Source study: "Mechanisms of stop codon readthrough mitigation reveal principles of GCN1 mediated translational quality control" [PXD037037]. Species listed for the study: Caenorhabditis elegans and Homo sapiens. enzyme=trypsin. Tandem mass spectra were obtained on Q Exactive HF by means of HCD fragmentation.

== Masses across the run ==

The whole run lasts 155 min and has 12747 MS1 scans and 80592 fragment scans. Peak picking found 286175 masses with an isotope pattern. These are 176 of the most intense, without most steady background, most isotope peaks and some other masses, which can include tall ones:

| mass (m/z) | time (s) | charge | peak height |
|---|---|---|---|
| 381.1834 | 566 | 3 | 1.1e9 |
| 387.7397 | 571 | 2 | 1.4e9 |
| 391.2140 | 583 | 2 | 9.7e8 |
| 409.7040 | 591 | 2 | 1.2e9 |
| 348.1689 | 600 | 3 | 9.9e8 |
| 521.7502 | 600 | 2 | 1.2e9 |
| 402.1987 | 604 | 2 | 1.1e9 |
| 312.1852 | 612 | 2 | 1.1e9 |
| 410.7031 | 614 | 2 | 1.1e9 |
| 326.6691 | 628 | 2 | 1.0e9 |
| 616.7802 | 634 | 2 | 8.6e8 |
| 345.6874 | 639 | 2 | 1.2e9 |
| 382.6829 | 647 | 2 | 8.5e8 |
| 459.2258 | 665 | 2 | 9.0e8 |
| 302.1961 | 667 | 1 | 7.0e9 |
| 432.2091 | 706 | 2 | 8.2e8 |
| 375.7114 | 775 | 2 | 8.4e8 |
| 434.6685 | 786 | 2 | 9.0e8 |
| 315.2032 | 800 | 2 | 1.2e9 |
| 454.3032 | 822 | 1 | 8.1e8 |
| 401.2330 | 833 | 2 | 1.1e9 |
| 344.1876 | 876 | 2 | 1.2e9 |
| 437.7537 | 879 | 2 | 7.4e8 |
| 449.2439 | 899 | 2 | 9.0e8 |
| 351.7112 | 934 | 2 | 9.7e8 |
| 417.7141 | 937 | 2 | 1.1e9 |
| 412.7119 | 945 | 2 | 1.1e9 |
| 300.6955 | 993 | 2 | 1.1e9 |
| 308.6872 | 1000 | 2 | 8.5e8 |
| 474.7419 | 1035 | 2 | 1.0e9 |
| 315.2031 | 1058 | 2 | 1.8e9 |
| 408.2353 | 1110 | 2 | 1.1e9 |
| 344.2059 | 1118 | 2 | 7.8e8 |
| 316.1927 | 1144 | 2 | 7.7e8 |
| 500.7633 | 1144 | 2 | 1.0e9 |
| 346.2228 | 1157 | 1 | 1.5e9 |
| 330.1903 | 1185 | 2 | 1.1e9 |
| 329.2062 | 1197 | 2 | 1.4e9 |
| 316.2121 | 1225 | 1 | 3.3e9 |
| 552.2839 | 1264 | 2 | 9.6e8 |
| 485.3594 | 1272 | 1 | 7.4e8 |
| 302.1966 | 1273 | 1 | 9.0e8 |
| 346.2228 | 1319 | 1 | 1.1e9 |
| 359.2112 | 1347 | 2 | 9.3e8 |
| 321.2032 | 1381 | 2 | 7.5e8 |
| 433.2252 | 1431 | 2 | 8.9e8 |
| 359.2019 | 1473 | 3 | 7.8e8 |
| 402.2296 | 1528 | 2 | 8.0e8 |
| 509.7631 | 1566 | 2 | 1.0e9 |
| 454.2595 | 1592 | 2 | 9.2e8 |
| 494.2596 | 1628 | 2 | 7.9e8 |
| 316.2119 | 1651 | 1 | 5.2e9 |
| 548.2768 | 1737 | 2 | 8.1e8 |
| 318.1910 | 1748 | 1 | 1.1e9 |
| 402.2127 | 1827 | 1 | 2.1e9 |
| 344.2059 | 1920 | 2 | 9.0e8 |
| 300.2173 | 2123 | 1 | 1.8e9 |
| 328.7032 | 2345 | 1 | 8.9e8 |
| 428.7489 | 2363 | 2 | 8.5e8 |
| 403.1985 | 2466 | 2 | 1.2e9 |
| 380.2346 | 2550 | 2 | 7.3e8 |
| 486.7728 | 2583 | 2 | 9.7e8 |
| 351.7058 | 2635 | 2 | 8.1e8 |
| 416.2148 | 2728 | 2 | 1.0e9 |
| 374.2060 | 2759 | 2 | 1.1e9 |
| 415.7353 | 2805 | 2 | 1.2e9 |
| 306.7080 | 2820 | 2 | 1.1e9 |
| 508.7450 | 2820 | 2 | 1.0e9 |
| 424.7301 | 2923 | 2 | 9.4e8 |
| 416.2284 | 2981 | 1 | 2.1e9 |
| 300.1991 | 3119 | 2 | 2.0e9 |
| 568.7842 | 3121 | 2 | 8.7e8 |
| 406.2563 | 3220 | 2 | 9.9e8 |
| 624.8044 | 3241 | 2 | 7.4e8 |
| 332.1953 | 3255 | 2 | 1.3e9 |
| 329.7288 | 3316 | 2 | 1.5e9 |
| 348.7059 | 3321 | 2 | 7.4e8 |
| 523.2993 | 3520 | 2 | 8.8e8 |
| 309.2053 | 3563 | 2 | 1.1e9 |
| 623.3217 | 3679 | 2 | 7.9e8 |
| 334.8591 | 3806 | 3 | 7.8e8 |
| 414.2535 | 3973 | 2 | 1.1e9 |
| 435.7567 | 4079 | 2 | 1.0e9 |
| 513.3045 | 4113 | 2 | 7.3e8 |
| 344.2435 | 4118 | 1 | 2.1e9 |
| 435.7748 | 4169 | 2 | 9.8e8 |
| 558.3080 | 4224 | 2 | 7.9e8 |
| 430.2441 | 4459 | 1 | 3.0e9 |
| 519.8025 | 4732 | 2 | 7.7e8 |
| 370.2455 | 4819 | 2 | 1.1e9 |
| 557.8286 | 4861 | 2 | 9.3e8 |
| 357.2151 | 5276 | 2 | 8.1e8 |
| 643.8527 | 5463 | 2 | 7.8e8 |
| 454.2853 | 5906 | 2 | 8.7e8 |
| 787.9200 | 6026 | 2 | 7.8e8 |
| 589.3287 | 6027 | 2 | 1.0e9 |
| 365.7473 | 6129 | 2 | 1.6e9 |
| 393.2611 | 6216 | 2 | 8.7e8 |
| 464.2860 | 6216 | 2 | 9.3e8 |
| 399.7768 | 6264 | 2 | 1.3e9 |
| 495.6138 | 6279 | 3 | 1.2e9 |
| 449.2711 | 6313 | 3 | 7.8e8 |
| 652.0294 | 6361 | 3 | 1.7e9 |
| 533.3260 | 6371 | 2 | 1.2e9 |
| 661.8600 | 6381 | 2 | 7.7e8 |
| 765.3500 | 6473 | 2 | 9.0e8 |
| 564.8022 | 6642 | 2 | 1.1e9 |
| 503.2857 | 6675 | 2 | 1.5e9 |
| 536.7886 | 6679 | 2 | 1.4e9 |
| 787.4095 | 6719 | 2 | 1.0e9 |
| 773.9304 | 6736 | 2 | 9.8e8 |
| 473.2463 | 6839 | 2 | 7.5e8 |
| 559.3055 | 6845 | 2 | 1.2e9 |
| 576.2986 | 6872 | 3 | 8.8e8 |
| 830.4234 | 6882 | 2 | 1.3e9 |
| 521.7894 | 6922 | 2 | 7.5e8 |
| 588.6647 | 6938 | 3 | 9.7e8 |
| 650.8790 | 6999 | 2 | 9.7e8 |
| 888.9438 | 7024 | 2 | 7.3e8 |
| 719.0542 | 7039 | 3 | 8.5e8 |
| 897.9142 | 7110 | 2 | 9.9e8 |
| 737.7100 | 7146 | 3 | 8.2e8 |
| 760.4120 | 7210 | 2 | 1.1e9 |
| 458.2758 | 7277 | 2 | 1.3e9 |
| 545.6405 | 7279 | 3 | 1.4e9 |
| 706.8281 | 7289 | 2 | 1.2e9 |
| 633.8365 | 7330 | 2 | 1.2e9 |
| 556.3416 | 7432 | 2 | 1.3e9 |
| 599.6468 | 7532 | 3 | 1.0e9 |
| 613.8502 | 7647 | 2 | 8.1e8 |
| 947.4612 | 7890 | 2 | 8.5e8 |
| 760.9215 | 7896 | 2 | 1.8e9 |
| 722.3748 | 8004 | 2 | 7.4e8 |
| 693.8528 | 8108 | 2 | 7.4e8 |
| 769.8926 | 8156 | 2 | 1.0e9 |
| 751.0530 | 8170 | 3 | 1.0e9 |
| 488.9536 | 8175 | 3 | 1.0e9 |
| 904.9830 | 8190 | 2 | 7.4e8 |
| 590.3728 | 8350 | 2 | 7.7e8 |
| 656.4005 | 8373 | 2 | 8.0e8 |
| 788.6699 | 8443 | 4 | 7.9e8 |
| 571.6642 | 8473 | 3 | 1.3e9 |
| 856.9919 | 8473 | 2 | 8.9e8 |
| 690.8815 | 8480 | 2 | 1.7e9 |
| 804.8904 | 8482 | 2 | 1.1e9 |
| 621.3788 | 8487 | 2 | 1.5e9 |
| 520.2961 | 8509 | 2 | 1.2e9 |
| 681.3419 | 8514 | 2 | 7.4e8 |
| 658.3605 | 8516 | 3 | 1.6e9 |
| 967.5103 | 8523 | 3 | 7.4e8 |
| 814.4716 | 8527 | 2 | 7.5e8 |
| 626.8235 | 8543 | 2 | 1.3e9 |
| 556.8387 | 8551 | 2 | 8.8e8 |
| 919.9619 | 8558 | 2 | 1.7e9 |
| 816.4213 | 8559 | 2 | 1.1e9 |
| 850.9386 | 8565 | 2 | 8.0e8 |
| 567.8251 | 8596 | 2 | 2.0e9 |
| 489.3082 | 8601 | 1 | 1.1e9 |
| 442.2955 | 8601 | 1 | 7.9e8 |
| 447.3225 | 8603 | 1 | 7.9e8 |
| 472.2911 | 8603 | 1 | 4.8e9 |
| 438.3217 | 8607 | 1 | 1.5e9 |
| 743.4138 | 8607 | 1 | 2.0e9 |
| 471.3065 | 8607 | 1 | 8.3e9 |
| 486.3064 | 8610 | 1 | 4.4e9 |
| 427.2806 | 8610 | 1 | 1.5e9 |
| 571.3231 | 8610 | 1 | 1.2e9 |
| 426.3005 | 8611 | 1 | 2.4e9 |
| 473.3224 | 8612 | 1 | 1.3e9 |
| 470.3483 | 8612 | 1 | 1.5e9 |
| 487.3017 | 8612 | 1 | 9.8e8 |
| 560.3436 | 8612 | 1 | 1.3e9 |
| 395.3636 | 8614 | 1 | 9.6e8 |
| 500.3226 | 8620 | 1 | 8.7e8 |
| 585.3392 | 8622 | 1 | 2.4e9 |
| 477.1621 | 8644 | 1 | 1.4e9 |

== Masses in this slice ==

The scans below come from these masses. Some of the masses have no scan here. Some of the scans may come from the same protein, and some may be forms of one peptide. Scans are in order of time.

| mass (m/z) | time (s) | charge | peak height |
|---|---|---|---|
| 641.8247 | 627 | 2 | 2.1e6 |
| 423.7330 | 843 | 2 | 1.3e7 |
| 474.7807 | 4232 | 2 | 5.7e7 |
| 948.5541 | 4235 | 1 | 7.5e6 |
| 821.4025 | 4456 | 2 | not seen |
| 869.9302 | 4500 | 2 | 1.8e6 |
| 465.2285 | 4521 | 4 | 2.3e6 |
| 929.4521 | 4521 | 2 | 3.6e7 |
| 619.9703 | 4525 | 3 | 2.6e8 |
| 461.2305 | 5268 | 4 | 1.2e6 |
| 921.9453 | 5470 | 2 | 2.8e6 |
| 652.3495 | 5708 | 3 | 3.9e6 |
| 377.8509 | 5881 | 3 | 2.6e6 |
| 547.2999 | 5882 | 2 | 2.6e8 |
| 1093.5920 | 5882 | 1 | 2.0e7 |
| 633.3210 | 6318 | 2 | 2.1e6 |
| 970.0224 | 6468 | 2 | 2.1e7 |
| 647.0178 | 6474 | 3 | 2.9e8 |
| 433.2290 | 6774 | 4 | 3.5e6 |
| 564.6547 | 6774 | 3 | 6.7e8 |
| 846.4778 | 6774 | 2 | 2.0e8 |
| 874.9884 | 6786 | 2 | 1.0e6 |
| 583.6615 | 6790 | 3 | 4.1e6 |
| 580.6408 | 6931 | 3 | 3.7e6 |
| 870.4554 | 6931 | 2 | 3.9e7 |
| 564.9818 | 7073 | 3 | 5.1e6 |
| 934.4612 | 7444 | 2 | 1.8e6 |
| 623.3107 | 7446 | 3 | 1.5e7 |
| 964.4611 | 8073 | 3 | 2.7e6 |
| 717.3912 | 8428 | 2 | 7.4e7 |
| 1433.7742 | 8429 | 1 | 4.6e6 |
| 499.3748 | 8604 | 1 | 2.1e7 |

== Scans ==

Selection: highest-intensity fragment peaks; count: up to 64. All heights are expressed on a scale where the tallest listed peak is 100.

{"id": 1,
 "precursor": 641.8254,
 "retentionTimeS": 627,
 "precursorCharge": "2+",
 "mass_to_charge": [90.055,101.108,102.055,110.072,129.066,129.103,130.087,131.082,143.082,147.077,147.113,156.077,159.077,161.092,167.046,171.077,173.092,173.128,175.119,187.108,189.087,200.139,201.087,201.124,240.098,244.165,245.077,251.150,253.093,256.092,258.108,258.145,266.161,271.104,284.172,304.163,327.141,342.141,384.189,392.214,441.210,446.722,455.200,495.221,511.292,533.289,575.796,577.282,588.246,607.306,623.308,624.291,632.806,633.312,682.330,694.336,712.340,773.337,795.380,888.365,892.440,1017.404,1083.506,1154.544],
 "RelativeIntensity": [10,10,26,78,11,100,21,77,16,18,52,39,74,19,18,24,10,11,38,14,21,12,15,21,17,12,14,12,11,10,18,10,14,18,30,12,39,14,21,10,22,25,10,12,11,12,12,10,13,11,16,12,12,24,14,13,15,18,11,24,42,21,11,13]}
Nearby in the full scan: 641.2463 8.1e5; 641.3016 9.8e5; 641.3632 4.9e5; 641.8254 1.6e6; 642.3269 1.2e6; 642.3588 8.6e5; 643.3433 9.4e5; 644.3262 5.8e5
Interpretation: KAEELAK[Carboxymethyl]QHGN - 70%; something else - 30%
Protein: ATP synthase subunit beta, mitochondrial (atp-2, P46561), if the peptide is right
Explained peaks:
m/z 110.072: imm(H)
m/z 327.141: y3
m/z 102.055: imm(E)
m/z 633.312: prec-NH3 2+
m/z 712.340: y6
m/z 1154.544: y10
m/z 200.139: b2
m/z 575.796: b10 2+
m/z 1083.506: y9
m/z 101.108: a1
m/z 455.200: y4

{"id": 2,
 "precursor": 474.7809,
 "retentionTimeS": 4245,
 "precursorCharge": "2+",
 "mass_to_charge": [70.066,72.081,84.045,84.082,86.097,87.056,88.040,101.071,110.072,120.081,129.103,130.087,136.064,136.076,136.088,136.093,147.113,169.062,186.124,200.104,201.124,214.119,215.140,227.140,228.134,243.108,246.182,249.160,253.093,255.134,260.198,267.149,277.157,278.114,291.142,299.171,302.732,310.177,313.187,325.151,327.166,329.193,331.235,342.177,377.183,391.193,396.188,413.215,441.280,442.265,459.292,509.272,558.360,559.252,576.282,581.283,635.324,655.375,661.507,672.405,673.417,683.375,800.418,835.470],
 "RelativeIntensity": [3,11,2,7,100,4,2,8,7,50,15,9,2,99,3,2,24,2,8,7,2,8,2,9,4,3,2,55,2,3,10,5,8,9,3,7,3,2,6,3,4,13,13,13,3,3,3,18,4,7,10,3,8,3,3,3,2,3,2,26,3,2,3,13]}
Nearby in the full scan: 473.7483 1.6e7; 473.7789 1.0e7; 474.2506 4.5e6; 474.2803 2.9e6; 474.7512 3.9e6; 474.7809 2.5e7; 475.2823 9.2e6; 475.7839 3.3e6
Interpretation: LYNVQALK - 99%
Protein: Large ribosomal subunit protein uL23A (rpl-23A.1, P48162)
Explained peaks:
m/z 86.097: imm(L/I)
m/z 136.076: imm(Y)
m/z 249.160: a2
m/z 672.405: y6
m/z 147.113: y1
m/z 413.215: int NVQA
m/z 129.103: y1-H2O
m/z 331.235: y3
m/z 342.177: int NVQ
m/z 835.470: y7
m/z 72.081: imm(V)
m/z 459.292: y4
m/z 260.198: y2
m/z 130.087: y1-NH3
m/z 278.114: int YN
m/z 186.124: int NV-CO
m/z 558.360: y5
m/z 101.071: imm(Q)
m/z 214.119: int NV
m/z 277.157: b2
m/z 84.082: imm(K-NH3)
m/z 299.171: int VQA
m/z 442.265: y4-NH3
m/z 200.104: int QA
m/z 313.187: int QAL
m/z 228.134: int VQ
m/z 441.280: y4-H2O
m/z 87.056: imm(N)
m/z 391.193: b3
m/z 377.183: int YNV
m/z 655.375: y6-NH3
m/z 84.045: imm(Q-NH3)

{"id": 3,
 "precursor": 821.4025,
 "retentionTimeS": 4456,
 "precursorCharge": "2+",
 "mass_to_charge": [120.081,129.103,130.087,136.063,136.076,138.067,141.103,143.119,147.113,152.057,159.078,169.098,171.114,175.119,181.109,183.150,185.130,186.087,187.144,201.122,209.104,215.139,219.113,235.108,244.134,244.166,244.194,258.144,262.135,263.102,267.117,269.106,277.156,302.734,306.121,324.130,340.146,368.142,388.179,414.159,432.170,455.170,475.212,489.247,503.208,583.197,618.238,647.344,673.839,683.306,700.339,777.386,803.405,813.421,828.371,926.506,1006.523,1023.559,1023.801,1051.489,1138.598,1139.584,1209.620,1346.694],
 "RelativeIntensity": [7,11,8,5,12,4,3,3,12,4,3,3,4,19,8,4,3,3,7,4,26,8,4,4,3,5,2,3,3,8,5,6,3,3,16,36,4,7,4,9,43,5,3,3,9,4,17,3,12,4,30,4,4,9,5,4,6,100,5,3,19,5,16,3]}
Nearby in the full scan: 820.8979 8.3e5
Interpretation: unknown

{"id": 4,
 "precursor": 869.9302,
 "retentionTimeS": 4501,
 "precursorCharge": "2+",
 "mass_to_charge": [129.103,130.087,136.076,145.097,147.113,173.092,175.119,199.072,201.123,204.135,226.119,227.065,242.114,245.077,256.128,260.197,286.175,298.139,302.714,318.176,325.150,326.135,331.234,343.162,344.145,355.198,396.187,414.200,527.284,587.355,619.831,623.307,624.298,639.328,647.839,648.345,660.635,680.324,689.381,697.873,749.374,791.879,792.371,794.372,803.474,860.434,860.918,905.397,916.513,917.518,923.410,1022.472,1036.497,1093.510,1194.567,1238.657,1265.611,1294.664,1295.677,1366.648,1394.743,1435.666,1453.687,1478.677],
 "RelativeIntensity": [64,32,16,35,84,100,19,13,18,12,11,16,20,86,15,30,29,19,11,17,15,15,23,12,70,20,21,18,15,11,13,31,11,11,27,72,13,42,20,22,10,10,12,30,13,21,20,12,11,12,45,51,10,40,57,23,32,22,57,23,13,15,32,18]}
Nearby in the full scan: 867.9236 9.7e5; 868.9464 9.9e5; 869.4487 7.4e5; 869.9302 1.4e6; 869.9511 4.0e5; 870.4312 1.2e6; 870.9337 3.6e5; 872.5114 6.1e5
Interpretation: TALSTATAVENGPSYEK - 99%
Protein: Transmembrane protein (CELE_T23G11.1, Q9XVI1)
Explained peaks:
m/z 173.092: b2
m/z 147.113: y1
m/z 129.103: y1-H2O
m/z 1194.567: y11
m/z 1022.472: y9
m/z 923.410: y8
m/z 680.324: y6
m/z 1093.510: y10
m/z 145.097: a2
m/z 130.087: y1-NH3
m/z 1265.611: y12
m/z 1453.687: y14
m/z 623.307: y5
m/z 794.372: y7
m/z 286.175: b3
m/z 1366.648: y13
m/z 355.198: b4-H2O
m/z 860.918: prec-H2O 2+
m/z 242.114: int GPS
m/z 414.200: int AVEN
m/z 201.123: int LS
m/z 136.076: imm(Y)
m/z 325.150: int VEN-H2O
m/z 1435.666: y14-H2O
m/z 527.284: b6-H2O
m/z 905.397: y8-H2O
m/z 343.162: int VEN
m/z 624.298: y12-H2O 2+
Likely co-fragmented peptide: EDVVGPSHNIAASEALK, charge 2, m/z 868.95; its peaks: b2 245.077, y2 260.197, y3 331.234, b3 344.145, y7 689.381, y9 916.513

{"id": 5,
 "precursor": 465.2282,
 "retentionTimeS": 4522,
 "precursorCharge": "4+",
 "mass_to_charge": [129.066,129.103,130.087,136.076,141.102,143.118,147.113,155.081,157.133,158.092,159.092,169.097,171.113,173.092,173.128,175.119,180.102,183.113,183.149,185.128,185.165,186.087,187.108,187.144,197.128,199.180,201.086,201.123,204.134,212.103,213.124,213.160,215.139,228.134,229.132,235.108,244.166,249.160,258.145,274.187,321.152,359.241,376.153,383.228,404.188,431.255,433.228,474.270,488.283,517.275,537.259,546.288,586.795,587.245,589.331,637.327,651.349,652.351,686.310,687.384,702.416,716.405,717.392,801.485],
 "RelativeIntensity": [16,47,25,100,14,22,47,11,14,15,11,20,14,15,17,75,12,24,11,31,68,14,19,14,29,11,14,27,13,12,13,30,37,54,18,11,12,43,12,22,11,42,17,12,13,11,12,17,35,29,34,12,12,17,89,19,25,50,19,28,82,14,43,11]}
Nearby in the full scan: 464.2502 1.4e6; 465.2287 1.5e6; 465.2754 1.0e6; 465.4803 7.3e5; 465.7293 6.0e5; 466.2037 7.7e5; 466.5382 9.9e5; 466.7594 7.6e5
Interpretation: IM[Oxidation]DPNVVGQNHYDIAR - 99%
Protein: ATP synthase subunit beta, mitochondrial (atp-2, P46561)
Explained peaks:
m/z 136.076: imm(Y)
m/z 175.119: y1
m/z 359.241: y3
m/z 537.259: y9 2+
m/z 197.128: b2-CH4SO
m/z 686.310: b6
m/z 637.327: y5
m/z 229.132: y2-NH3
m/z 474.270: y4
m/z 376.153: b3
m/z 587.245: b5
m/z 158.092: y1-NH3
m/z 586.795: y10 2+

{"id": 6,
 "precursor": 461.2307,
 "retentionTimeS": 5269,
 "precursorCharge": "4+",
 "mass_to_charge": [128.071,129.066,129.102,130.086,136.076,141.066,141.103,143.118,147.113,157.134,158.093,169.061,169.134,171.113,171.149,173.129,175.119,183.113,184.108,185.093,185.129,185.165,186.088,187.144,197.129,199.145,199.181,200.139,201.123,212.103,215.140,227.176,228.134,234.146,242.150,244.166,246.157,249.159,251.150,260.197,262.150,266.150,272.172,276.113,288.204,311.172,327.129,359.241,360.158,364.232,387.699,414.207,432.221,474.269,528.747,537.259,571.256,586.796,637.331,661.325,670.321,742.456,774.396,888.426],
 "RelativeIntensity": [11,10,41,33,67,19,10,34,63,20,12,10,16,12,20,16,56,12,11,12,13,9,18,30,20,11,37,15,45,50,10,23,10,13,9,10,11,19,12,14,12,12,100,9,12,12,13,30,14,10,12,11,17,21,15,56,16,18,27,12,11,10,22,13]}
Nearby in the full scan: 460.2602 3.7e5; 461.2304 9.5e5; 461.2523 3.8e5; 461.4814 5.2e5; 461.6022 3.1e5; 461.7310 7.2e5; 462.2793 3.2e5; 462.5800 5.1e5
Against scan 5, this peptide measures about 15.99 Da lighter. Shared peaks include scan 5's y1, y3, y4, y5, y9 2+ and y10 2+. Moved by the same mass: scan 5's b3 to 360.158, b5 to 571.256, b6 to 670.321.
Interpretation: IMDPNVVGQNHYDIAR - 99%
Protein: ATP synthase subunit beta, mitochondrial (atp-2, P46561)
Explained peaks:
m/z 136.076: imm(Y)
m/z 175.119: y1
m/z 537.259: y9 2+
m/z 359.241: y3
m/z 637.331: y5
m/z 774.396: y6
m/z 474.269: y4
m/z 586.796: y10 2+
m/z 571.256: b5
m/z 528.747: y9-NH3 2+
m/z 360.158: b3
m/z 888.426: y7
m/z 327.129: int DPN
m/z 311.172: int PNV
m/z 387.699: y6 2+
m/z 158.093: y1-NH3
m/z 246.157: y2
m/z 670.321: b6

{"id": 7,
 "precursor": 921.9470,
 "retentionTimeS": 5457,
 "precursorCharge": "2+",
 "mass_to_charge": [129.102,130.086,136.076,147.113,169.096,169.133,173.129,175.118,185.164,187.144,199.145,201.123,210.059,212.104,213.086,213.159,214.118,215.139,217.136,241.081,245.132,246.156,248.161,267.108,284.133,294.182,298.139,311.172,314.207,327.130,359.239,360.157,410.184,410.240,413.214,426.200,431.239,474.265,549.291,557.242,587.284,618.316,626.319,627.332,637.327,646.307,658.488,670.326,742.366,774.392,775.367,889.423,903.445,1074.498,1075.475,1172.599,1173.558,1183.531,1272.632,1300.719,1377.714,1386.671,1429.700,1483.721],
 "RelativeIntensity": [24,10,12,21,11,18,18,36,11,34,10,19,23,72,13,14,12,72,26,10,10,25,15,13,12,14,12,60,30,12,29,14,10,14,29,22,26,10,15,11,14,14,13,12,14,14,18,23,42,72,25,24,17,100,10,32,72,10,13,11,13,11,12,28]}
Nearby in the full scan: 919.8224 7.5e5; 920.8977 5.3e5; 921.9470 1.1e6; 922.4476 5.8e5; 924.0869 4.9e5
Against scan 6, this peptide measures about 0.99 Da heavier. The peaks in common include scan 6's b3, b6, y1, y2, y3, y4, y5 and y6. Moved by the same mass, divided by the ion's charge: scan 6's y7 to 889.423, y10 2+ to 587.284.
Interpretation: IMDPNVVGQN[Deamidated]HYDIAR - 95%
Protein: ATP synthase subunit beta, mitochondrial (atp-2, P46561)
Explained peaks:
m/z 1074.498: y9
m/z 1173.558: y10
m/z 774.392: y6
m/z 311.172: int PNV
m/z 742.366: y13 2+
m/z 175.118: y1
m/z 359.239: y3
m/z 1483.721: y13
m/z 217.136: a2
m/z 246.156: y2
m/z 889.423: y7
m/z 670.326: b6
m/z 426.200: int DPNV
m/z 360.157: b3
m/z 637.327: y5
m/z 587.284: y10 2+
m/z 410.240: int PNVV
m/z 1272.632: y11
m/z 136.076: imm(Y)
m/z 327.130: int DPN
m/z 1386.671: y12
m/z 474.265: y4
m/z 245.132: b2

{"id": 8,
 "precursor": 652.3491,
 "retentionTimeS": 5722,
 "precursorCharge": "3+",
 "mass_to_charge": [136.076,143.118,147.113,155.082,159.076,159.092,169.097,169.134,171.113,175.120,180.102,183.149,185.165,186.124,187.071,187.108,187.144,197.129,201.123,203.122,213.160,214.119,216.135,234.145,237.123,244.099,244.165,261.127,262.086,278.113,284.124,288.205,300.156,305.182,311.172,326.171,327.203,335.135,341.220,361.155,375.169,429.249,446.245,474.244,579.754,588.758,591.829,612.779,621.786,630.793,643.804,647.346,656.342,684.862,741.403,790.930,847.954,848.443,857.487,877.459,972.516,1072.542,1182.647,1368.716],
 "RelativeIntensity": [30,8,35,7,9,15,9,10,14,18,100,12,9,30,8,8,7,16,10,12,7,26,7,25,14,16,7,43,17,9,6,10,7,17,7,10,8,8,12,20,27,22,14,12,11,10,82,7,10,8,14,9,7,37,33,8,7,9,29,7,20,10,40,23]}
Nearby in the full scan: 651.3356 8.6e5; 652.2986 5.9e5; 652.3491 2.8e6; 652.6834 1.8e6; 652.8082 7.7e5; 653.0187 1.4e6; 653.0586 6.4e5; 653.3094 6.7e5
Interpretation: IM[Oxidation]NVIGEPIDERGPIASK - 99%
Protein: ATP synthase subunit beta, mitochondrial (atp-2, P46561)
Explained peaks:
m/z 591.829: y11 2+
m/z 261.127: b2
m/z 1182.647: y11
m/z 684.862: y13 2+
m/z 147.113: y1
m/z 741.403: y14 2+
m/z 186.124: int NV-CO
m/z 857.487: y8
m/z 375.169: b3
m/z 214.119: int NV
m/z 234.145: y2
m/z 1368.716: y13
m/z 429.249: y8 2+
m/z 972.516: y9
m/z 361.155: int M[Oxidation]NV
m/z 262.086: int M[Oxidation]N
m/z 305.182: y3
m/z 197.129: b2-CH4SO
m/z 171.113: int IG
m/z 446.245: a4
m/z 474.244: b4
m/z 201.123: y4-NH3 2+
m/z 326.171: int PID
m/z 185.165: int VI-CO
m/z 647.346: y12-H2O 2+
m/z 159.076: int AS
m/z 790.930: y15 2+
m/z 187.071: int GE
m/z 327.203: int NVI
m/z 143.118: int IG-CO
m/z 300.156: int IGE
m/z 311.172: b3-CH4SO
m/z 847.954: y16 2+
m/z 216.135: y2-H2O
m/z 213.160: int VI
m/z 656.342: y12 2+
m/z 155.082: int GP
m/z 284.124: int GEP

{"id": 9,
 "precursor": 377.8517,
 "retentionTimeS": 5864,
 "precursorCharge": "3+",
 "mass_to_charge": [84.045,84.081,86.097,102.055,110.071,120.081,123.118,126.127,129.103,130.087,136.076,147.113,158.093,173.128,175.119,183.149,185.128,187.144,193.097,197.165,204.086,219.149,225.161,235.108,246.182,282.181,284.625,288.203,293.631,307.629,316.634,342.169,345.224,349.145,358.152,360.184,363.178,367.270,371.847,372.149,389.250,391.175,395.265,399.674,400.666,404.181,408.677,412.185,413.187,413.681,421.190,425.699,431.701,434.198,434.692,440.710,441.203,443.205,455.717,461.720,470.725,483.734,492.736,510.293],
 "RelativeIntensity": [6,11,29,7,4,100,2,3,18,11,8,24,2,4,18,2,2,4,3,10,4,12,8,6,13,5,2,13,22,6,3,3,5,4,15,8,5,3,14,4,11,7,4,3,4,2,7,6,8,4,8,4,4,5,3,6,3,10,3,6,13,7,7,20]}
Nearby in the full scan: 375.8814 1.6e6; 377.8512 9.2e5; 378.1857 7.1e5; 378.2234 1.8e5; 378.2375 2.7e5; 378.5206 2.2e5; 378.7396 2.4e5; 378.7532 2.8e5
Interpretation: FVSLEETIR, carrying a calcium ion in place of two protons (+37.947 Da) at an undetermined site - 90%
Protein: ATP synthase subunit beta, mitochondrial (atp-2, P46561)
Explained peaks:
m/z 120.081: imm(F)
m/z 86.097: imm(L/I)
m/z 175.119: y1
m/z 371.847: prec-H2O 3+
m/z 288.203: y2
m/z 219.149: a2
m/z 389.250: y3
m/z 443.205: y7 2+
m/z 483.734: y8-H2O 2+
m/z 102.055: imm(E)
m/z 391.175: y6-NH3 2+
m/z 492.736: y8 2+
m/z 84.045: imm(E-H2O)
m/z 434.198: y7-H2O 2+
m/z 434.692: y7-NH3 2+
m/z 158.093: y1-NH3

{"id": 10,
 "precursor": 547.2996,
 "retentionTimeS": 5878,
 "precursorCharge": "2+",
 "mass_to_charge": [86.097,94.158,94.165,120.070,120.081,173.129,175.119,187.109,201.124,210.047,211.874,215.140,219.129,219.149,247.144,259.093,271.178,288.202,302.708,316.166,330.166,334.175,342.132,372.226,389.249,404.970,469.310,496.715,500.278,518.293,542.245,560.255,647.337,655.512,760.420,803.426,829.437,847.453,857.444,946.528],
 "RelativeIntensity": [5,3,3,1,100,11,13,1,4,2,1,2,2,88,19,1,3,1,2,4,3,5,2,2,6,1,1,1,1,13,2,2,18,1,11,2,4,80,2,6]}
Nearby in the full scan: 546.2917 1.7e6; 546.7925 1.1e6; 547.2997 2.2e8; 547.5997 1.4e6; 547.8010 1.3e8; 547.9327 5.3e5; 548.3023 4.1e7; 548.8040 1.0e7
Compared with scan 9, this peptide measures about 37.95 Da lighter. Shared peaks include that scan's y1, y2 and y3.
Interpretation: FVSLEETIR - 99%
Protein: ATP synthase subunit beta, mitochondrial (atp-2, P46561)
Explained peaks:
m/z 120.081: imm(F)
m/z 219.149: a2
m/z 847.453: y7
m/z 247.144: b2
m/z 647.337: y5
m/z 175.119: y1
m/z 518.293: y4
m/z 173.129: int SL-CO
m/z 760.420: y6
m/z 946.528: y8
m/z 389.249: y3
m/z 334.175: b3
m/z 86.097: imm(L/I)
m/z 201.124: int SL
m/z 316.166: b3-H2O
m/z 829.437: y7-H2O
m/z 330.166: int SLE
m/z 271.178: y2-NH3
m/z 372.226: y3-NH3
m/z 215.140: int TI
m/z 288.202: y2
m/z 259.093: int EE
m/z 500.278: y4-H2O
m/z 187.109: int VS

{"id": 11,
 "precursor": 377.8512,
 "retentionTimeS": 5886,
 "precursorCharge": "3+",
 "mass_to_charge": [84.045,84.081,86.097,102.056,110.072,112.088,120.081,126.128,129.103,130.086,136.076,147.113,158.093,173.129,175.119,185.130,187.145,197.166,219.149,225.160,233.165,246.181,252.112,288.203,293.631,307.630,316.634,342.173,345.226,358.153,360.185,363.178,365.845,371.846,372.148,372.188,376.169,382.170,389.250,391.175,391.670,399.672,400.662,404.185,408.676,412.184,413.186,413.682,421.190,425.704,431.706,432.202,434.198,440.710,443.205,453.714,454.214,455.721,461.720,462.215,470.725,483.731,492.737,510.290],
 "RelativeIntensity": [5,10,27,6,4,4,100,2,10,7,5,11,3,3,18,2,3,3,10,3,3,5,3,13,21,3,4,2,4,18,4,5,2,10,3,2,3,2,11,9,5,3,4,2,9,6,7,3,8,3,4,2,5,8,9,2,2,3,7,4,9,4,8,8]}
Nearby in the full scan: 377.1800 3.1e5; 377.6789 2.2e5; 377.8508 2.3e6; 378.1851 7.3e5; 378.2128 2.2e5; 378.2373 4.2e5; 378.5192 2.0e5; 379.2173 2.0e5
Same precursor as scan 9 and at about the same time. The peaks in common include scan 9's y1, y2, y3, y7 2+ and y8 2+.
Interpretation: FVSLEETIR with a calcium ion in place of two protons (+37.947 Da); the site is not settled - 90%
Protein: ATP synthase subunit beta, mitochondrial (atp-2, P46561)
Explained peaks:
m/z 120.081: imm(F)
m/z 86.097: imm(L/I)
m/z 175.119: y1
m/z 288.203: y2
m/z 389.250: y3
m/z 219.149: a2
m/z 371.846: prec-H2O 3+
m/z 391.175: y6-NH3 2+
m/z 443.205: y7 2+
m/z 492.737: y8 2+
m/z 102.056: imm(E)
m/z 84.045: imm(E-H2O)
m/z 434.198: y7-H2O 2+
m/z 483.731: y8-H2O 2+
m/z 112.088: imm(R-NH3)
m/z 158.093: y1-NH3

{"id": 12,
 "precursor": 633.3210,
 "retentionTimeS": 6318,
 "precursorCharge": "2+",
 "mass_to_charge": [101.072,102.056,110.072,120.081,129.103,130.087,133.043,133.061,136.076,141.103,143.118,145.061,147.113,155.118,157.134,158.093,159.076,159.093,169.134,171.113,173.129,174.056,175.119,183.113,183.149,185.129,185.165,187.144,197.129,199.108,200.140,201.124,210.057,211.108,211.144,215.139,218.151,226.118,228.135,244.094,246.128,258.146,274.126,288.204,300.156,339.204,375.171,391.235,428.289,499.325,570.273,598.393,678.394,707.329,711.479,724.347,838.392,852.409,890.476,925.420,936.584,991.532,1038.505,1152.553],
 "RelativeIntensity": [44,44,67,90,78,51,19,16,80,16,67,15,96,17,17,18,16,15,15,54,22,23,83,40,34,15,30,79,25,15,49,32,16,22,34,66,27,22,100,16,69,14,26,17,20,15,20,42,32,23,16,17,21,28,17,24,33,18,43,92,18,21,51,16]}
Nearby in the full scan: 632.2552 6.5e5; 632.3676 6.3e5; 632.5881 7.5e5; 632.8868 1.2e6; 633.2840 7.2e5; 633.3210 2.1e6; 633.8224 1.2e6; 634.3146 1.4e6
Interpretation: INLSNC[Carbamidomethyl]EFLR - 99%
Protein: Nucleoporin_N domain-containing protein (npp-8, Q95Y15)
Explained peaks:
m/z 228.135: b2
m/z 925.420: y7
m/z 120.081: imm(F)
m/z 175.119: y1
m/z 1038.505: y8
m/z 200.140: a2
m/z 102.056: imm(E)
m/z 838.392: y6
m/z 724.347: y5
m/z 211.108: b2-NH3
m/z 133.043: imm(C(cam))
m/z 158.093: y1-NH3
m/z 288.204: y2
m/z 1152.553: y9

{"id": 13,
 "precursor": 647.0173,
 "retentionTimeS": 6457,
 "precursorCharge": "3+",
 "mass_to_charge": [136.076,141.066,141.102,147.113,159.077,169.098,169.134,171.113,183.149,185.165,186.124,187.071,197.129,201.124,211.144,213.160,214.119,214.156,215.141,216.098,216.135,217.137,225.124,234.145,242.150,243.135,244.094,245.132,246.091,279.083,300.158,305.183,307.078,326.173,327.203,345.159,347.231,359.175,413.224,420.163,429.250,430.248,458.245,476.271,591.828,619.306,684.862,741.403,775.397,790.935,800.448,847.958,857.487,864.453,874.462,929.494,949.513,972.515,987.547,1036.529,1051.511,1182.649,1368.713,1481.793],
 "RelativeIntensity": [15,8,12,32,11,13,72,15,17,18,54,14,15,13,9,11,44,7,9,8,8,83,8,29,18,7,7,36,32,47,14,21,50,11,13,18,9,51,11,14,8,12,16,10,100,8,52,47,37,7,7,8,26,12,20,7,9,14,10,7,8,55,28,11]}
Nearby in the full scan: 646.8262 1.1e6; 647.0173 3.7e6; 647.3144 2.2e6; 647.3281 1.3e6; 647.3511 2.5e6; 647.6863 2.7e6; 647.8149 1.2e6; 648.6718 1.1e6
Compared with scan 8, the neutral mass is about 16.00 Da lighter. The peaks in common include scan 8's y9, y11, y11 2+, y13, y13 2+, y14 2+, y15 2+ and y16 2+. Moved by the same mass: scan 8's b2 to 245.132, b3 to 359.175, b4 to 458.245.
Interpretation: IMNVIGEPIDERGPIASK - 99%
Protein: ATP synthase subunit beta, mitochondrial (atp-2, P46561)
Explained peaks:
m/z 591.828: y11 2+
m/z 217.137: a2
m/z 1182.649: y11
m/z 186.124: int NV-CO
m/z 684.862: y13 2+
m/z 359.175: b3
m/z 741.403: y14 2+
m/z 214.119: int NV
m/z 245.132: b2
m/z 147.113: y1
m/z 246.091: int MN
m/z 234.145: y2
m/z 1368.713: y13
m/z 857.487: y8
m/z 305.183: y3
m/z 185.165: int VI-CO
m/z 345.159: int MNV
m/z 183.149: int PI-CO
m/z 458.245: b4
m/z 171.113: int IG
m/z 300.158: int IGE
m/z 972.515: y9
m/z 187.071: int GE
m/z 327.203: int NVI
m/z 201.124: y4-NH3 2+
m/z 430.248: a4
m/z 213.160: int VI
m/z 326.173: int PID
m/z 159.077: int AS
m/z 1481.793: y14
m/z 949.513: b9-H2O
m/z 211.144: int PI
m/z 141.066: int AS-H2O
m/z 429.250: y8 2+
m/z 847.958: y16 2+
m/z 216.135: y2-H2O
m/z 790.935: y15 2+

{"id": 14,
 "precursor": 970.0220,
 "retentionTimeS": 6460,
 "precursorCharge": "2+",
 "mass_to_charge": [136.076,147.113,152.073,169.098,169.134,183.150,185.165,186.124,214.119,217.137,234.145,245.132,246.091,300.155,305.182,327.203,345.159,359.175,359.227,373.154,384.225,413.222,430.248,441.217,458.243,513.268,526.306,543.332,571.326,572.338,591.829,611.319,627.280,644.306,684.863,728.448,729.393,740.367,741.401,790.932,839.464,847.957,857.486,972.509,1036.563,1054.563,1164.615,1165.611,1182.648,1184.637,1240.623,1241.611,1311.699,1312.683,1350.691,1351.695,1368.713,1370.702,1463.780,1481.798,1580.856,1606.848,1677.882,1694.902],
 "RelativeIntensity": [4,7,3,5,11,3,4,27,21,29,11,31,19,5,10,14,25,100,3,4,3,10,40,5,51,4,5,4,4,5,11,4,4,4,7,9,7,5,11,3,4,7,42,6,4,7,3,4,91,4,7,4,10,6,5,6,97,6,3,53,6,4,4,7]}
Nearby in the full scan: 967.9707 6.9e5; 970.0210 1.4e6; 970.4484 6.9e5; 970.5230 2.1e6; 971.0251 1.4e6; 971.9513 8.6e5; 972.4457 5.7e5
The same neutral mass as scan 13, at another charge and at about the same time. The peaks in common include that scan's y11, y11 2+, y13, y13 2+, y14, y14 2+, y15 2+ and y16 2+.
Interpretation: IMNVIGEPIDERGPIASK - 99%
Protein: ATP synthase subunit beta, mitochondrial (atp-2, P46561)
Explained peaks:
m/z 359.175: b3
m/z 1368.713: y13
m/z 1182.648: y11
m/z 1481.798: y14
m/z 458.243: b4
m/z 857.486: y8
m/z 430.248: a4
m/z 245.132: b2
m/z 217.137: a2
m/z 186.124: int NV-CO
m/z 345.159: int MNV
m/z 214.119: int NV
m/z 246.091: int MN
m/z 327.203: int NVI
m/z 234.145: y2
m/z 591.829: y11 2+
m/z 741.401: y14 2+
m/z 1311.699: y12
m/z 305.182: y3
m/z 728.448: y7
m/z 847.957: y16 2+
m/z 147.113: y1
m/z 1694.902: y16
m/z 684.863: y13 2+
m/z 1580.856: y15
m/z 1351.695: y13-NH3
m/z 972.509: y9
m/z 300.155: int IGE
m/z 572.338: y6
m/z 441.217: b4-NH3
m/z 740.367: b7-NH3
m/z 611.319: b6-NH3
m/z 1165.611: y11-NH3
m/z 571.326: b5
m/z 839.464: y8-H2O
m/z 1677.882: y16-NH3
m/z 543.332: a5
m/z 1463.780: y14-H2O
m/z 790.932: y15 2+
m/z 384.225: int NVIG

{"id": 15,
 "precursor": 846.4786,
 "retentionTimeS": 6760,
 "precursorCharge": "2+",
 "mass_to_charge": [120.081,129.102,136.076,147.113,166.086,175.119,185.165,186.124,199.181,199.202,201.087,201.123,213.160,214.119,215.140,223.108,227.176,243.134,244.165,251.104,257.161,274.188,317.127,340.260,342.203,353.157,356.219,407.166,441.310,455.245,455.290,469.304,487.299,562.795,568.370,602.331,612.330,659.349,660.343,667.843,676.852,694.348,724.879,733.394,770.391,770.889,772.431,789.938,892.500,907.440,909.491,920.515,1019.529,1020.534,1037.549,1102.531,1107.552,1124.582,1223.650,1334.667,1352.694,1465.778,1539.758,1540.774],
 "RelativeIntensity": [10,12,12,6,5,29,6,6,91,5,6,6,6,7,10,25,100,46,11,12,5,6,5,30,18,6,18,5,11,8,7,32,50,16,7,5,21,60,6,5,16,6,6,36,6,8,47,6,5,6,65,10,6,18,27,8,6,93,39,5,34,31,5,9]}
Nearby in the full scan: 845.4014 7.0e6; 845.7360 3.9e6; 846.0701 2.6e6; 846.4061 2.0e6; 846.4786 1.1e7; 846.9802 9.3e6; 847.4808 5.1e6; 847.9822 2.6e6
Interpretation: LILEVSQHLGDNVVR - 99%
Protein: ATP synthase subunit beta, mitochondrial (atp-2, P46561)
Explained peaks:
m/z 227.176: b2
m/z 1124.582: y10
m/z 199.181: a2
m/z 909.491: y8
m/z 659.349: y6
m/z 487.299: y4
m/z 772.431: y7
m/z 243.134: int LE
m/z 1223.650: y11
m/z 733.394: y13 2+
m/z 1352.694: y12
m/z 469.304: b4
m/z 1465.778: y13
m/z 340.260: b3
m/z 175.119: y1
m/z 1037.549: y9
m/z 612.330: y11 2+
m/z 342.203: int LEV
m/z 356.219: int ILE
m/z 676.852: y12 2+
m/z 562.795: y10 2+
m/z 441.310: a4
m/z 215.140: int LE-CO
m/z 920.515: b8
m/z 455.245: y8 2+
m/z 214.119: int NV
m/z 455.290: int ILEV
m/z 568.370: b5
m/z 1107.552: y10-NH3
m/z 186.124: int NV-CO
m/z 724.879: y13-NH3 2+
m/z 353.157: int SQH
m/z 789.938: y14 2+
m/z 274.188: y2
m/z 257.161: y2-NH3
m/z 667.843: y12-H2O 2+
m/z 602.331: y5

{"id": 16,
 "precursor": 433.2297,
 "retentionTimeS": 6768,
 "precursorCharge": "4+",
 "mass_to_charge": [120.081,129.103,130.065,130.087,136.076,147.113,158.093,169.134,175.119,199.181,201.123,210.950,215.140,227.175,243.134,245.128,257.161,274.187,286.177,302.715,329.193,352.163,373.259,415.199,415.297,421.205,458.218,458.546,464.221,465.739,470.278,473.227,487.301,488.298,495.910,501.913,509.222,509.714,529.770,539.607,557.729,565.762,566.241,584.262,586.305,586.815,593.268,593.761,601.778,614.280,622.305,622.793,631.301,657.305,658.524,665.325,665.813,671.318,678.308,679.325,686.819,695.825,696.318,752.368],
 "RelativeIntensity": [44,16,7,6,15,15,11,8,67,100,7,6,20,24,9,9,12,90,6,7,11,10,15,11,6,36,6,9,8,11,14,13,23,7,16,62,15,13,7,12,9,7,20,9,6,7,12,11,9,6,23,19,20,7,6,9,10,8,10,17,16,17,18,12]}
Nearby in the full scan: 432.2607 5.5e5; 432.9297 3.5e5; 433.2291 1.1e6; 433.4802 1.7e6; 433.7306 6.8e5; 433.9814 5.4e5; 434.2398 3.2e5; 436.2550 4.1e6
Compared with scan 15, the neutral mass is about 37.95 Da heavier. The peaks in common include scan 15's b2, y1, y2 and y4. Moved by the same mass, divided by the ion's charge: that scan's y11 2+ to 631.301, y12 2+ to 695.825, y13 2+ to 752.368.
Interpretation: LILEVSQHLGDNVVR + a calcium ion in place of two protons (+37.947 Da) (site open) - 90%
Protein: ATP synthase subunit beta, mitochondrial (atp-2, P46561)
Explained peaks:
m/z 199.181: a2
m/z 274.187: y2
m/z 175.119: y1
m/z 501.913: y13 3+
m/z 421.205: y11 3+
m/z 227.175: b2
m/z 622.305: b11 2+
m/z 487.301: y4
m/z 631.301: y11 2+
m/z 215.140: int LE-CO
m/z 622.793: y11-NH3 2+
m/z 679.325: b12 2+
m/z 695.825: y12 2+
m/z 686.819: y12-H2O 2+
m/z 373.259: y3
m/z 470.278: y4-NH3
m/z 539.607: y14 3+
m/z 752.368: y13 2+
m/z 257.161: y2-NH3
m/z 158.093: y1-NH3
m/z 243.134: int LE
m/z 464.221: y12 3+

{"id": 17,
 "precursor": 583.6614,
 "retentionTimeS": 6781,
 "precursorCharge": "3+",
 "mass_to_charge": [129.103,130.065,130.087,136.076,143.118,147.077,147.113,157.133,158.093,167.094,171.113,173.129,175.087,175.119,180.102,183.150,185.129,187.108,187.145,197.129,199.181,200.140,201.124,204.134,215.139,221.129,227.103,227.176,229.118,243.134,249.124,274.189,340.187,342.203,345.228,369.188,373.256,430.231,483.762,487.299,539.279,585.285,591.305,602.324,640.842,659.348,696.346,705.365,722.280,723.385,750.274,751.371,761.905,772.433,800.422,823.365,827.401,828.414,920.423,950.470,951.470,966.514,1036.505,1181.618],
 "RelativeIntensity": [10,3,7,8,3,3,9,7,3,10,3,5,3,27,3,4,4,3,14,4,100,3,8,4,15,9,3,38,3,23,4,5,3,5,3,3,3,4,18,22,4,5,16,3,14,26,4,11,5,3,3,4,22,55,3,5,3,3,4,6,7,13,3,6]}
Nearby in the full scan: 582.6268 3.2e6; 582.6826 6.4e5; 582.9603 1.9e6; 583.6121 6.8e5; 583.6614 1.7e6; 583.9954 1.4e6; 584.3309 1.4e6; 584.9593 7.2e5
Against scan 15, this peptide measures about 57.02 Da heavier. The peaks in common include scan 15's b2, y1, y2, y4, y5, y6 and y7. Moved by the same mass, divided by the ion's charge: scan 15's y8 to 966.514, y8 2+ to 483.762, y10 2+ to 591.305, y11 2+ to 640.842, y12 2+ to 705.365.
Interpretation: LILEVSQH[Carbamidomethyl]LGDNVVR - 90%
Protein: ATP synthase subunit beta, mitochondrial (atp-2, P46561)
Explained peaks:
m/z 199.181: a2
m/z 772.433: y7
m/z 227.176: b2
m/z 175.119: y1
m/z 659.348: y6
m/z 243.134: int LE
m/z 487.299: y4
m/z 761.905: y13 2+
m/z 483.762: y8 2+
m/z 591.305: y10 2+
m/z 215.139: int LE-CO
m/z 640.842: y11 2+
m/z 966.514: y8
m/z 705.365: y12 2+
m/z 201.124: int EV-CO
m/z 342.203: int LEV
m/z 274.189: y2
m/z 539.279: y9-NH3 2+
m/z 229.118: int EV
m/z 187.108: int VS
m/z 171.113: int LG
m/z 158.093: y1-NH3
m/z 373.256: y3
m/z 602.324: y5
m/z 143.118: int LG-CO

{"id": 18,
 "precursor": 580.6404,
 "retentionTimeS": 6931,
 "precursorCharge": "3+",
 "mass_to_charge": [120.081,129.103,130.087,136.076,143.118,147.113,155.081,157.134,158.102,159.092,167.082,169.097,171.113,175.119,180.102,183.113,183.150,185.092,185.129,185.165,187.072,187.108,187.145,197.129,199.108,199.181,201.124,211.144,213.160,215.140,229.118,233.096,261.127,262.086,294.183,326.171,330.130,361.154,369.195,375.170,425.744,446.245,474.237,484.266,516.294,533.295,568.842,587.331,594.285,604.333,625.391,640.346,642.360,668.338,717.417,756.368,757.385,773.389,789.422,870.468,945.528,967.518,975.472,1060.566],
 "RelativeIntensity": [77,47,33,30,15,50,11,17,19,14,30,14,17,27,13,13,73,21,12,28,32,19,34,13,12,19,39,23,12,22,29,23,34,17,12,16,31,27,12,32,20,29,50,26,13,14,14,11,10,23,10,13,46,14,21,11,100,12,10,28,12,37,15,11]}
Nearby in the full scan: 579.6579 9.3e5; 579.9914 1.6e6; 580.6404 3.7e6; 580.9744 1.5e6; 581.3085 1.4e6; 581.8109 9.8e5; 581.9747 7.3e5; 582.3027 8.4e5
Against scan 8, the neutral mass is about 215.13 Da lighter. Shared peaks include that scan's b2, b3 and b4. Shifted by that mass, divided by the ion's charge: that scan's y8 to 642.360 (y6 here), y9 to 757.385 (y7 here), y11 to 967.518 (y9 here), y11 2+ to 484.266 (y9 2+ here).
Interpretation: IM[Oxidation]NVIGEPIDERGPIA - 99%
Protein: ATP synthase subunit beta, mitochondrial (atp-2, P46561)
Explained peaks:
m/z 757.385: y7
m/z 474.237: b4
m/z 642.360: y6
m/z 967.518: y9
m/z 261.127: b2
m/z 375.170: b3
m/z 446.245: a4
m/z 870.468: y8
m/z 361.154: int M[Oxidation]NV
m/z 484.266: y9 2+
m/z 326.171: int PID
m/z 668.338: int PIDERG
m/z 197.129: b2-CH4SO
m/z 185.129: y2-H2O
m/z 773.389: b7
m/z 587.331: b5
m/z 756.368: b7-NH3

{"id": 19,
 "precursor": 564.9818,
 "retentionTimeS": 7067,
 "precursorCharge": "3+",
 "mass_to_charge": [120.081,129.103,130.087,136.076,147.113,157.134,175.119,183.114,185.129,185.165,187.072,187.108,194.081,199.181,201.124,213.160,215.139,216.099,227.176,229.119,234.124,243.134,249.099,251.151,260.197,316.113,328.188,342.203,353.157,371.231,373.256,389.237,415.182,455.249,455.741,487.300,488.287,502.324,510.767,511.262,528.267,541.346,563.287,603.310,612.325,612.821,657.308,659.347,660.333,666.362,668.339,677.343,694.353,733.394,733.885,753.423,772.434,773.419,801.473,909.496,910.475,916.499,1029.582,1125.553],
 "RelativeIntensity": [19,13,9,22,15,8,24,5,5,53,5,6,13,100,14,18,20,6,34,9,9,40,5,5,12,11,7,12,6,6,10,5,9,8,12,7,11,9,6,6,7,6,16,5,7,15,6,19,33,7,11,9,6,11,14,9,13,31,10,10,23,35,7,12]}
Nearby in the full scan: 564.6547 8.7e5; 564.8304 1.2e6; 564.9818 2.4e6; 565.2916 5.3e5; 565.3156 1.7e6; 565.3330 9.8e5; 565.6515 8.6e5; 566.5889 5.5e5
Against scan 15, the neutral mass is about 0.98 Da heavier. The peaks in common include scan 15's b2 and y1. Moved by the same mass: that scan's y4 to 488.287, y5 to 603.310, y6 to 660.333, y7 to 773.419, y8 to 910.475.
Interpretation: LILEVSQHLGDN[Deamidated]VVR - 95%
Protein: ATP synthase subunit beta, mitochondrial (atp-2, P46561)
Explained peaks:
m/z 199.181: a2
m/z 243.134: int LE
m/z 227.176: b2
m/z 660.333: y6
m/z 773.419: y7
m/z 175.119: y1
m/z 910.475: y8
m/z 215.139: int LE-CO
m/z 563.287: y10 2+
m/z 612.821: y11 2+
m/z 201.124: int EV-CO
m/z 733.885: y13 2+
m/z 455.741: y8 2+
m/z 342.203: int LEV
m/z 488.287: y4
m/z 668.339: y12-H2O 2+
m/z 373.256: y3
m/z 229.119: int EV
m/z 677.343: y12 2+
m/z 187.108: int VS
m/z 510.767: y9-H2O 2+
m/z 511.262: y9-NH3 2+
m/z 353.157: int SQH
m/z 216.099: int SQ
m/z 251.151: int HL
m/z 603.310: y5

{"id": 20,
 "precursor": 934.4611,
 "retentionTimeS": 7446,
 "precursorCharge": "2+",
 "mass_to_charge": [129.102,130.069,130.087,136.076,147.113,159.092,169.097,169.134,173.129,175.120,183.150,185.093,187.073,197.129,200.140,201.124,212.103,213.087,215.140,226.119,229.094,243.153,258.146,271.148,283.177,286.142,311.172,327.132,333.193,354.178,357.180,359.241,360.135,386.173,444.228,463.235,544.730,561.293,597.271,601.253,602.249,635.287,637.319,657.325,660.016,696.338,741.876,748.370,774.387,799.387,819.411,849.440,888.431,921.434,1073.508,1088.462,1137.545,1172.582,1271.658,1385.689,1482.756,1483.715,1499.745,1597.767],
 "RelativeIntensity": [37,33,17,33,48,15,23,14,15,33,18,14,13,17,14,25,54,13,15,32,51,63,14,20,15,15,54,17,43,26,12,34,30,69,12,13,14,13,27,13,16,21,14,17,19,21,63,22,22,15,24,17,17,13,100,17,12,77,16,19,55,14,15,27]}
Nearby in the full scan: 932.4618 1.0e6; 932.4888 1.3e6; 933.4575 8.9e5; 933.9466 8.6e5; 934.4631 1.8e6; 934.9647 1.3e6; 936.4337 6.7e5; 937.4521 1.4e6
Compared with scan 6, this peptide measures about 26.01 Da heavier. Recurring here: scan 6's y1, y3, y5, y6 and y7. Shifted by that mass: scan 6's b3 to 386.173, b5 to 597.271, b6 to 696.338.
Interpretation: [Delta:H(2)C(2)]-IMDPNVVGQNHYDIAR - 85%; something else - 15%
Protein: ATP synthase subunit beta, mitochondrial (atp-2, P46561)
Explained peaks:
m/z 1073.508: y9
m/z 1172.582: y10
m/z 386.173: b3
m/z 741.876: y13 2+
m/z 243.153: a2
m/z 1482.756: y13
m/z 212.103: int PN
m/z 311.172: int PNV
m/z 359.241: y3
m/z 136.076: imm(Y)
m/z 175.120: y1
m/z 597.271: b5
m/z 1597.767: y14
m/z 774.387: y6
m/z 696.338: b6
m/z 271.148: b2
m/z 1385.689: y12
m/z 888.431: y7
m/z 327.132: int DPN
m/z 1271.658: y11
m/z 799.387: y14 2+
m/z 637.319: y5
m/z 185.093: int DP-CO
m/z 213.087: int DP

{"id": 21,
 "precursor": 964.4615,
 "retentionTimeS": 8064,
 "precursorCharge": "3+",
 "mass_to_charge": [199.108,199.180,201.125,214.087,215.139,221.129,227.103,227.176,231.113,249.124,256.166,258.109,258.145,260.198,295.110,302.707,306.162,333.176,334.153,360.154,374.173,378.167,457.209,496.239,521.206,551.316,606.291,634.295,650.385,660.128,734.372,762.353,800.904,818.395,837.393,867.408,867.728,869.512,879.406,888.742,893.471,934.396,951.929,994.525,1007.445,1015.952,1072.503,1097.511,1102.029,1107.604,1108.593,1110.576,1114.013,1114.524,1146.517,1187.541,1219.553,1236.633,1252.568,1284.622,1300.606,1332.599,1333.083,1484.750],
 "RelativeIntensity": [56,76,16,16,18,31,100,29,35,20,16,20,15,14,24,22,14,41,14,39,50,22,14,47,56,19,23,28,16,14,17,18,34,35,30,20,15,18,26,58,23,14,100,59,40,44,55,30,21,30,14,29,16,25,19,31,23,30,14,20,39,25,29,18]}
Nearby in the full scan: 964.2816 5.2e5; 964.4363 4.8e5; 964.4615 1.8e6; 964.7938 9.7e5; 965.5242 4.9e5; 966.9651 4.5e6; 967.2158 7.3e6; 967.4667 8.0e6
Interpretation: IIPEFM[Oxidation]IQGGDFTRGN[Deamidated]GTGGESIYGEK with an M+1 precursor - 90%
Protein: Peptidyl-prolyl cis-trans isomerase 7 (cyn-7, P52015)
Explained peaks:
m/z 951.929: y19 2+
m/z 199.180: a2
m/z 521.206: int PEFM[Oxidation]
m/z 1072.503: y21 2+
m/z 374.173: int PEF
m/z 496.239: y4
m/z 1015.952: y20 2+
m/z 333.176: y3
m/z 1007.445: y20-NH3 2+
m/z 1300.606: y25-CH4SO 2+
m/z 1097.511: y11
m/z 837.393: y16 2+
m/z 227.176: b2
m/z 634.295: int PEFM[Oxidation]I
m/z 1332.599: y25 2+
m/z 1219.553: y23 2+
m/z 762.353: int PEFM[Oxidation]IQ
m/z 258.145: y2-H2O

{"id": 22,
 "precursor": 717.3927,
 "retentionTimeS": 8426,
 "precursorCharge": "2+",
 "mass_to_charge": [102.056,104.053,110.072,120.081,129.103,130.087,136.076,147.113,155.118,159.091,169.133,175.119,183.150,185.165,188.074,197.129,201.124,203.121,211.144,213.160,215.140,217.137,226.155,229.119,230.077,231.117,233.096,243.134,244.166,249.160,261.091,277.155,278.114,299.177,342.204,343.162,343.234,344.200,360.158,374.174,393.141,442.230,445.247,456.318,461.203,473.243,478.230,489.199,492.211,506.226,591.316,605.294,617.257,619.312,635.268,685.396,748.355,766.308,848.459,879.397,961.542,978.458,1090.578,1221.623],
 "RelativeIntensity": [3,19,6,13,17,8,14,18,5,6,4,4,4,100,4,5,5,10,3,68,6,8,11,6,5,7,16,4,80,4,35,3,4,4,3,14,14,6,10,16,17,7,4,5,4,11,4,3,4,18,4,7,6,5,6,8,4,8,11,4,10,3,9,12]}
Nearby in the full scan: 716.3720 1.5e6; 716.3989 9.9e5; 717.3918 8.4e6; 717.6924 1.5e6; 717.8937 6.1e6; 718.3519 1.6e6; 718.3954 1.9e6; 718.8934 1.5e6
Interpretation: IVMELYNDIVPK - 99%
Protein: Peptidyl-prolyl cis-trans isomerase 7 (cyn-7, P52015) (or a close relative)
Explained peaks:
m/z 185.165: a2
m/z 244.166: y2
m/z 213.160: b2
m/z 261.091: int ME
m/z 104.053: imm(M)
m/z 147.113: y1
m/z 506.226: int LYND
m/z 129.103: y1-H2O
m/z 393.141: int YND
m/z 374.174: int MEL
m/z 233.096: int ME-CO
m/z 343.234: y3
m/z 343.162: int NDI
m/z 136.076: imm(Y)
m/z 1221.623: y10
m/z 226.155: y2-H2O
m/z 848.459: y7
m/z 473.243: b4
m/z 360.158: int VME
m/z 961.542: y8
m/z 203.121: int VM-CO
m/z 1090.578: y9
m/z 685.396: y6
m/z 130.087: y1-NH3
m/z 231.117: int VM
m/z 442.230: int NDIV
m/z 344.200: b3
m/z 229.119: int DI
m/z 215.140: int EL-CO
m/z 201.124: int DI-CO
m/z 197.129: int VP
m/z 456.318: y4
m/z 230.077: int ND
m/z 243.134: int EL
m/z 249.160: int LY-CO
m/z 445.247: a4
m/z 278.114: int YN
m/z 169.133: int VP-CO
m/z 978.458: b8
m/z 102.056: imm(E)
m/z 277.155: int LY

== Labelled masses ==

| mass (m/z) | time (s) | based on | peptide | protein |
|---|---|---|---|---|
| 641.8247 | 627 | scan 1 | KAEELAK[Carboxymethyl]QHGN (uncertain) | atp-2, if the peptide is right |
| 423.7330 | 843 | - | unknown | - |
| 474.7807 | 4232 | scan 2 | LYNVQALK | rpl-23A.1 |
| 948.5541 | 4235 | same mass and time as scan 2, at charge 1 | LYNVQALK | rpl-23A.1 |
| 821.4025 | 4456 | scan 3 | unknown | - |
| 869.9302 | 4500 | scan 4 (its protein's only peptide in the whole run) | TALSTATAVENGPSYEK | Transmembrane protein (Q9XVI1) (rests on one peptide) |
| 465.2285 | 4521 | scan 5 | IM[Oxidation]DPNVVGQNHYDIAR | atp-2 |
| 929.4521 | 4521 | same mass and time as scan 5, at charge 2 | IM[Oxidation]DPNVVGQNHYDIAR | atp-2 |
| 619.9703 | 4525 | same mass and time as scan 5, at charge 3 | IM[Oxidation]DPNVVGQNHYDIAR | atp-2 |
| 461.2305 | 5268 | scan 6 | IMDPNVVGQNHYDIAR | atp-2 |
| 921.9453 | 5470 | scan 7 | IMDPNVVGQN[Deamidated]HYDIAR | atp-2 |
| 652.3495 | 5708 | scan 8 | IM[Oxidation]NVIGEPIDERGPIASK | atp-2 |
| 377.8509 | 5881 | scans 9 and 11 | FVSLEETIR plus a calcium ion in place of two protons (+37.947 Da), site not determined | atp-2 |
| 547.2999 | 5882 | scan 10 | FVSLEETIR | atp-2 |
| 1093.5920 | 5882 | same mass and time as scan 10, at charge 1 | FVSLEETIR | atp-2 |
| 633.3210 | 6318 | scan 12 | INLSNC[Carbamidomethyl]EFLR | npp-8 |
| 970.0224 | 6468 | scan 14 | IMNVIGEPIDERGPIASK | atp-2 |
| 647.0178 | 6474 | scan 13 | IMNVIGEPIDERGPIASK | atp-2 |
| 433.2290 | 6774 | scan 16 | LILEVSQHLGDNVVR with a calcium ion in place of two protons (+37.947 Da) (unlocalised) | atp-2 |
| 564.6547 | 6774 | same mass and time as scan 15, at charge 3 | LILEVSQHLGDNVVR | atp-2 |
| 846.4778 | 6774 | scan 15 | LILEVSQHLGDNVVR | atp-2 |
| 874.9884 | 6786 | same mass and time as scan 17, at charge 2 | LILEVSQH[Carbamidomethyl]LGDNVVR | atp-2 |
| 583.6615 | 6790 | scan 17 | LILEVSQH[Carbamidomethyl]LGDNVVR | atp-2 |
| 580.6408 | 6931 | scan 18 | IM[Oxidation]NVIGEPIDERGPIA | atp-2 |
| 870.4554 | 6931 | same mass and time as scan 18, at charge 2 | IM[Oxidation]NVIGEPIDERGPIA | atp-2 |
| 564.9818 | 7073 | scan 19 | LILEVSQHLGDN[Deamidated]VVR | atp-2 |
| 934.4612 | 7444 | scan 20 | [Delta:H(2)C(2)]-IMDPNVVGQNHYDIAR | atp-2 |
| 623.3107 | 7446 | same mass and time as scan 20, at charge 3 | [Delta:H(2)C(2)]-IMDPNVVGQNHYDIAR | atp-2 |
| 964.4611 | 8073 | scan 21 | IIPEFM[Oxidation]IQGGDFTRGN[Deamidated]GTGGESIYGEK with an M+1 precursor | cyn-7 |
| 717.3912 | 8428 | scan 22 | IVMELYNDIVPK | cyn-7 (or a close relative) |
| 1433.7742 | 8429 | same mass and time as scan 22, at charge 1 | IVMELYNDIVPK | cyn-7 (or a close relative) |
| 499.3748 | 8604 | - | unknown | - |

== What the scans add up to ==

- Scans 5, 6, 7, 8, 9, 10, 11, 13, 14, 15, 16, 17, 18, 19 and 20: 5 peptides of ATP synthase subunit beta, mitochondrial (atp-2, P46561). These scans cover residues 104-118, 153-170, 416-431 and 490-498 of its 538 residues. Scan 1 may belong here too.
- Scans 21 and 22: 2 peptides of Peptidyl-prolyl cis-trans isomerase 7 (cyn-7, P52015). These scans cover residues 20-31 and 63-89 of its 171 residues. 1 of the peptides could also come from a close relative.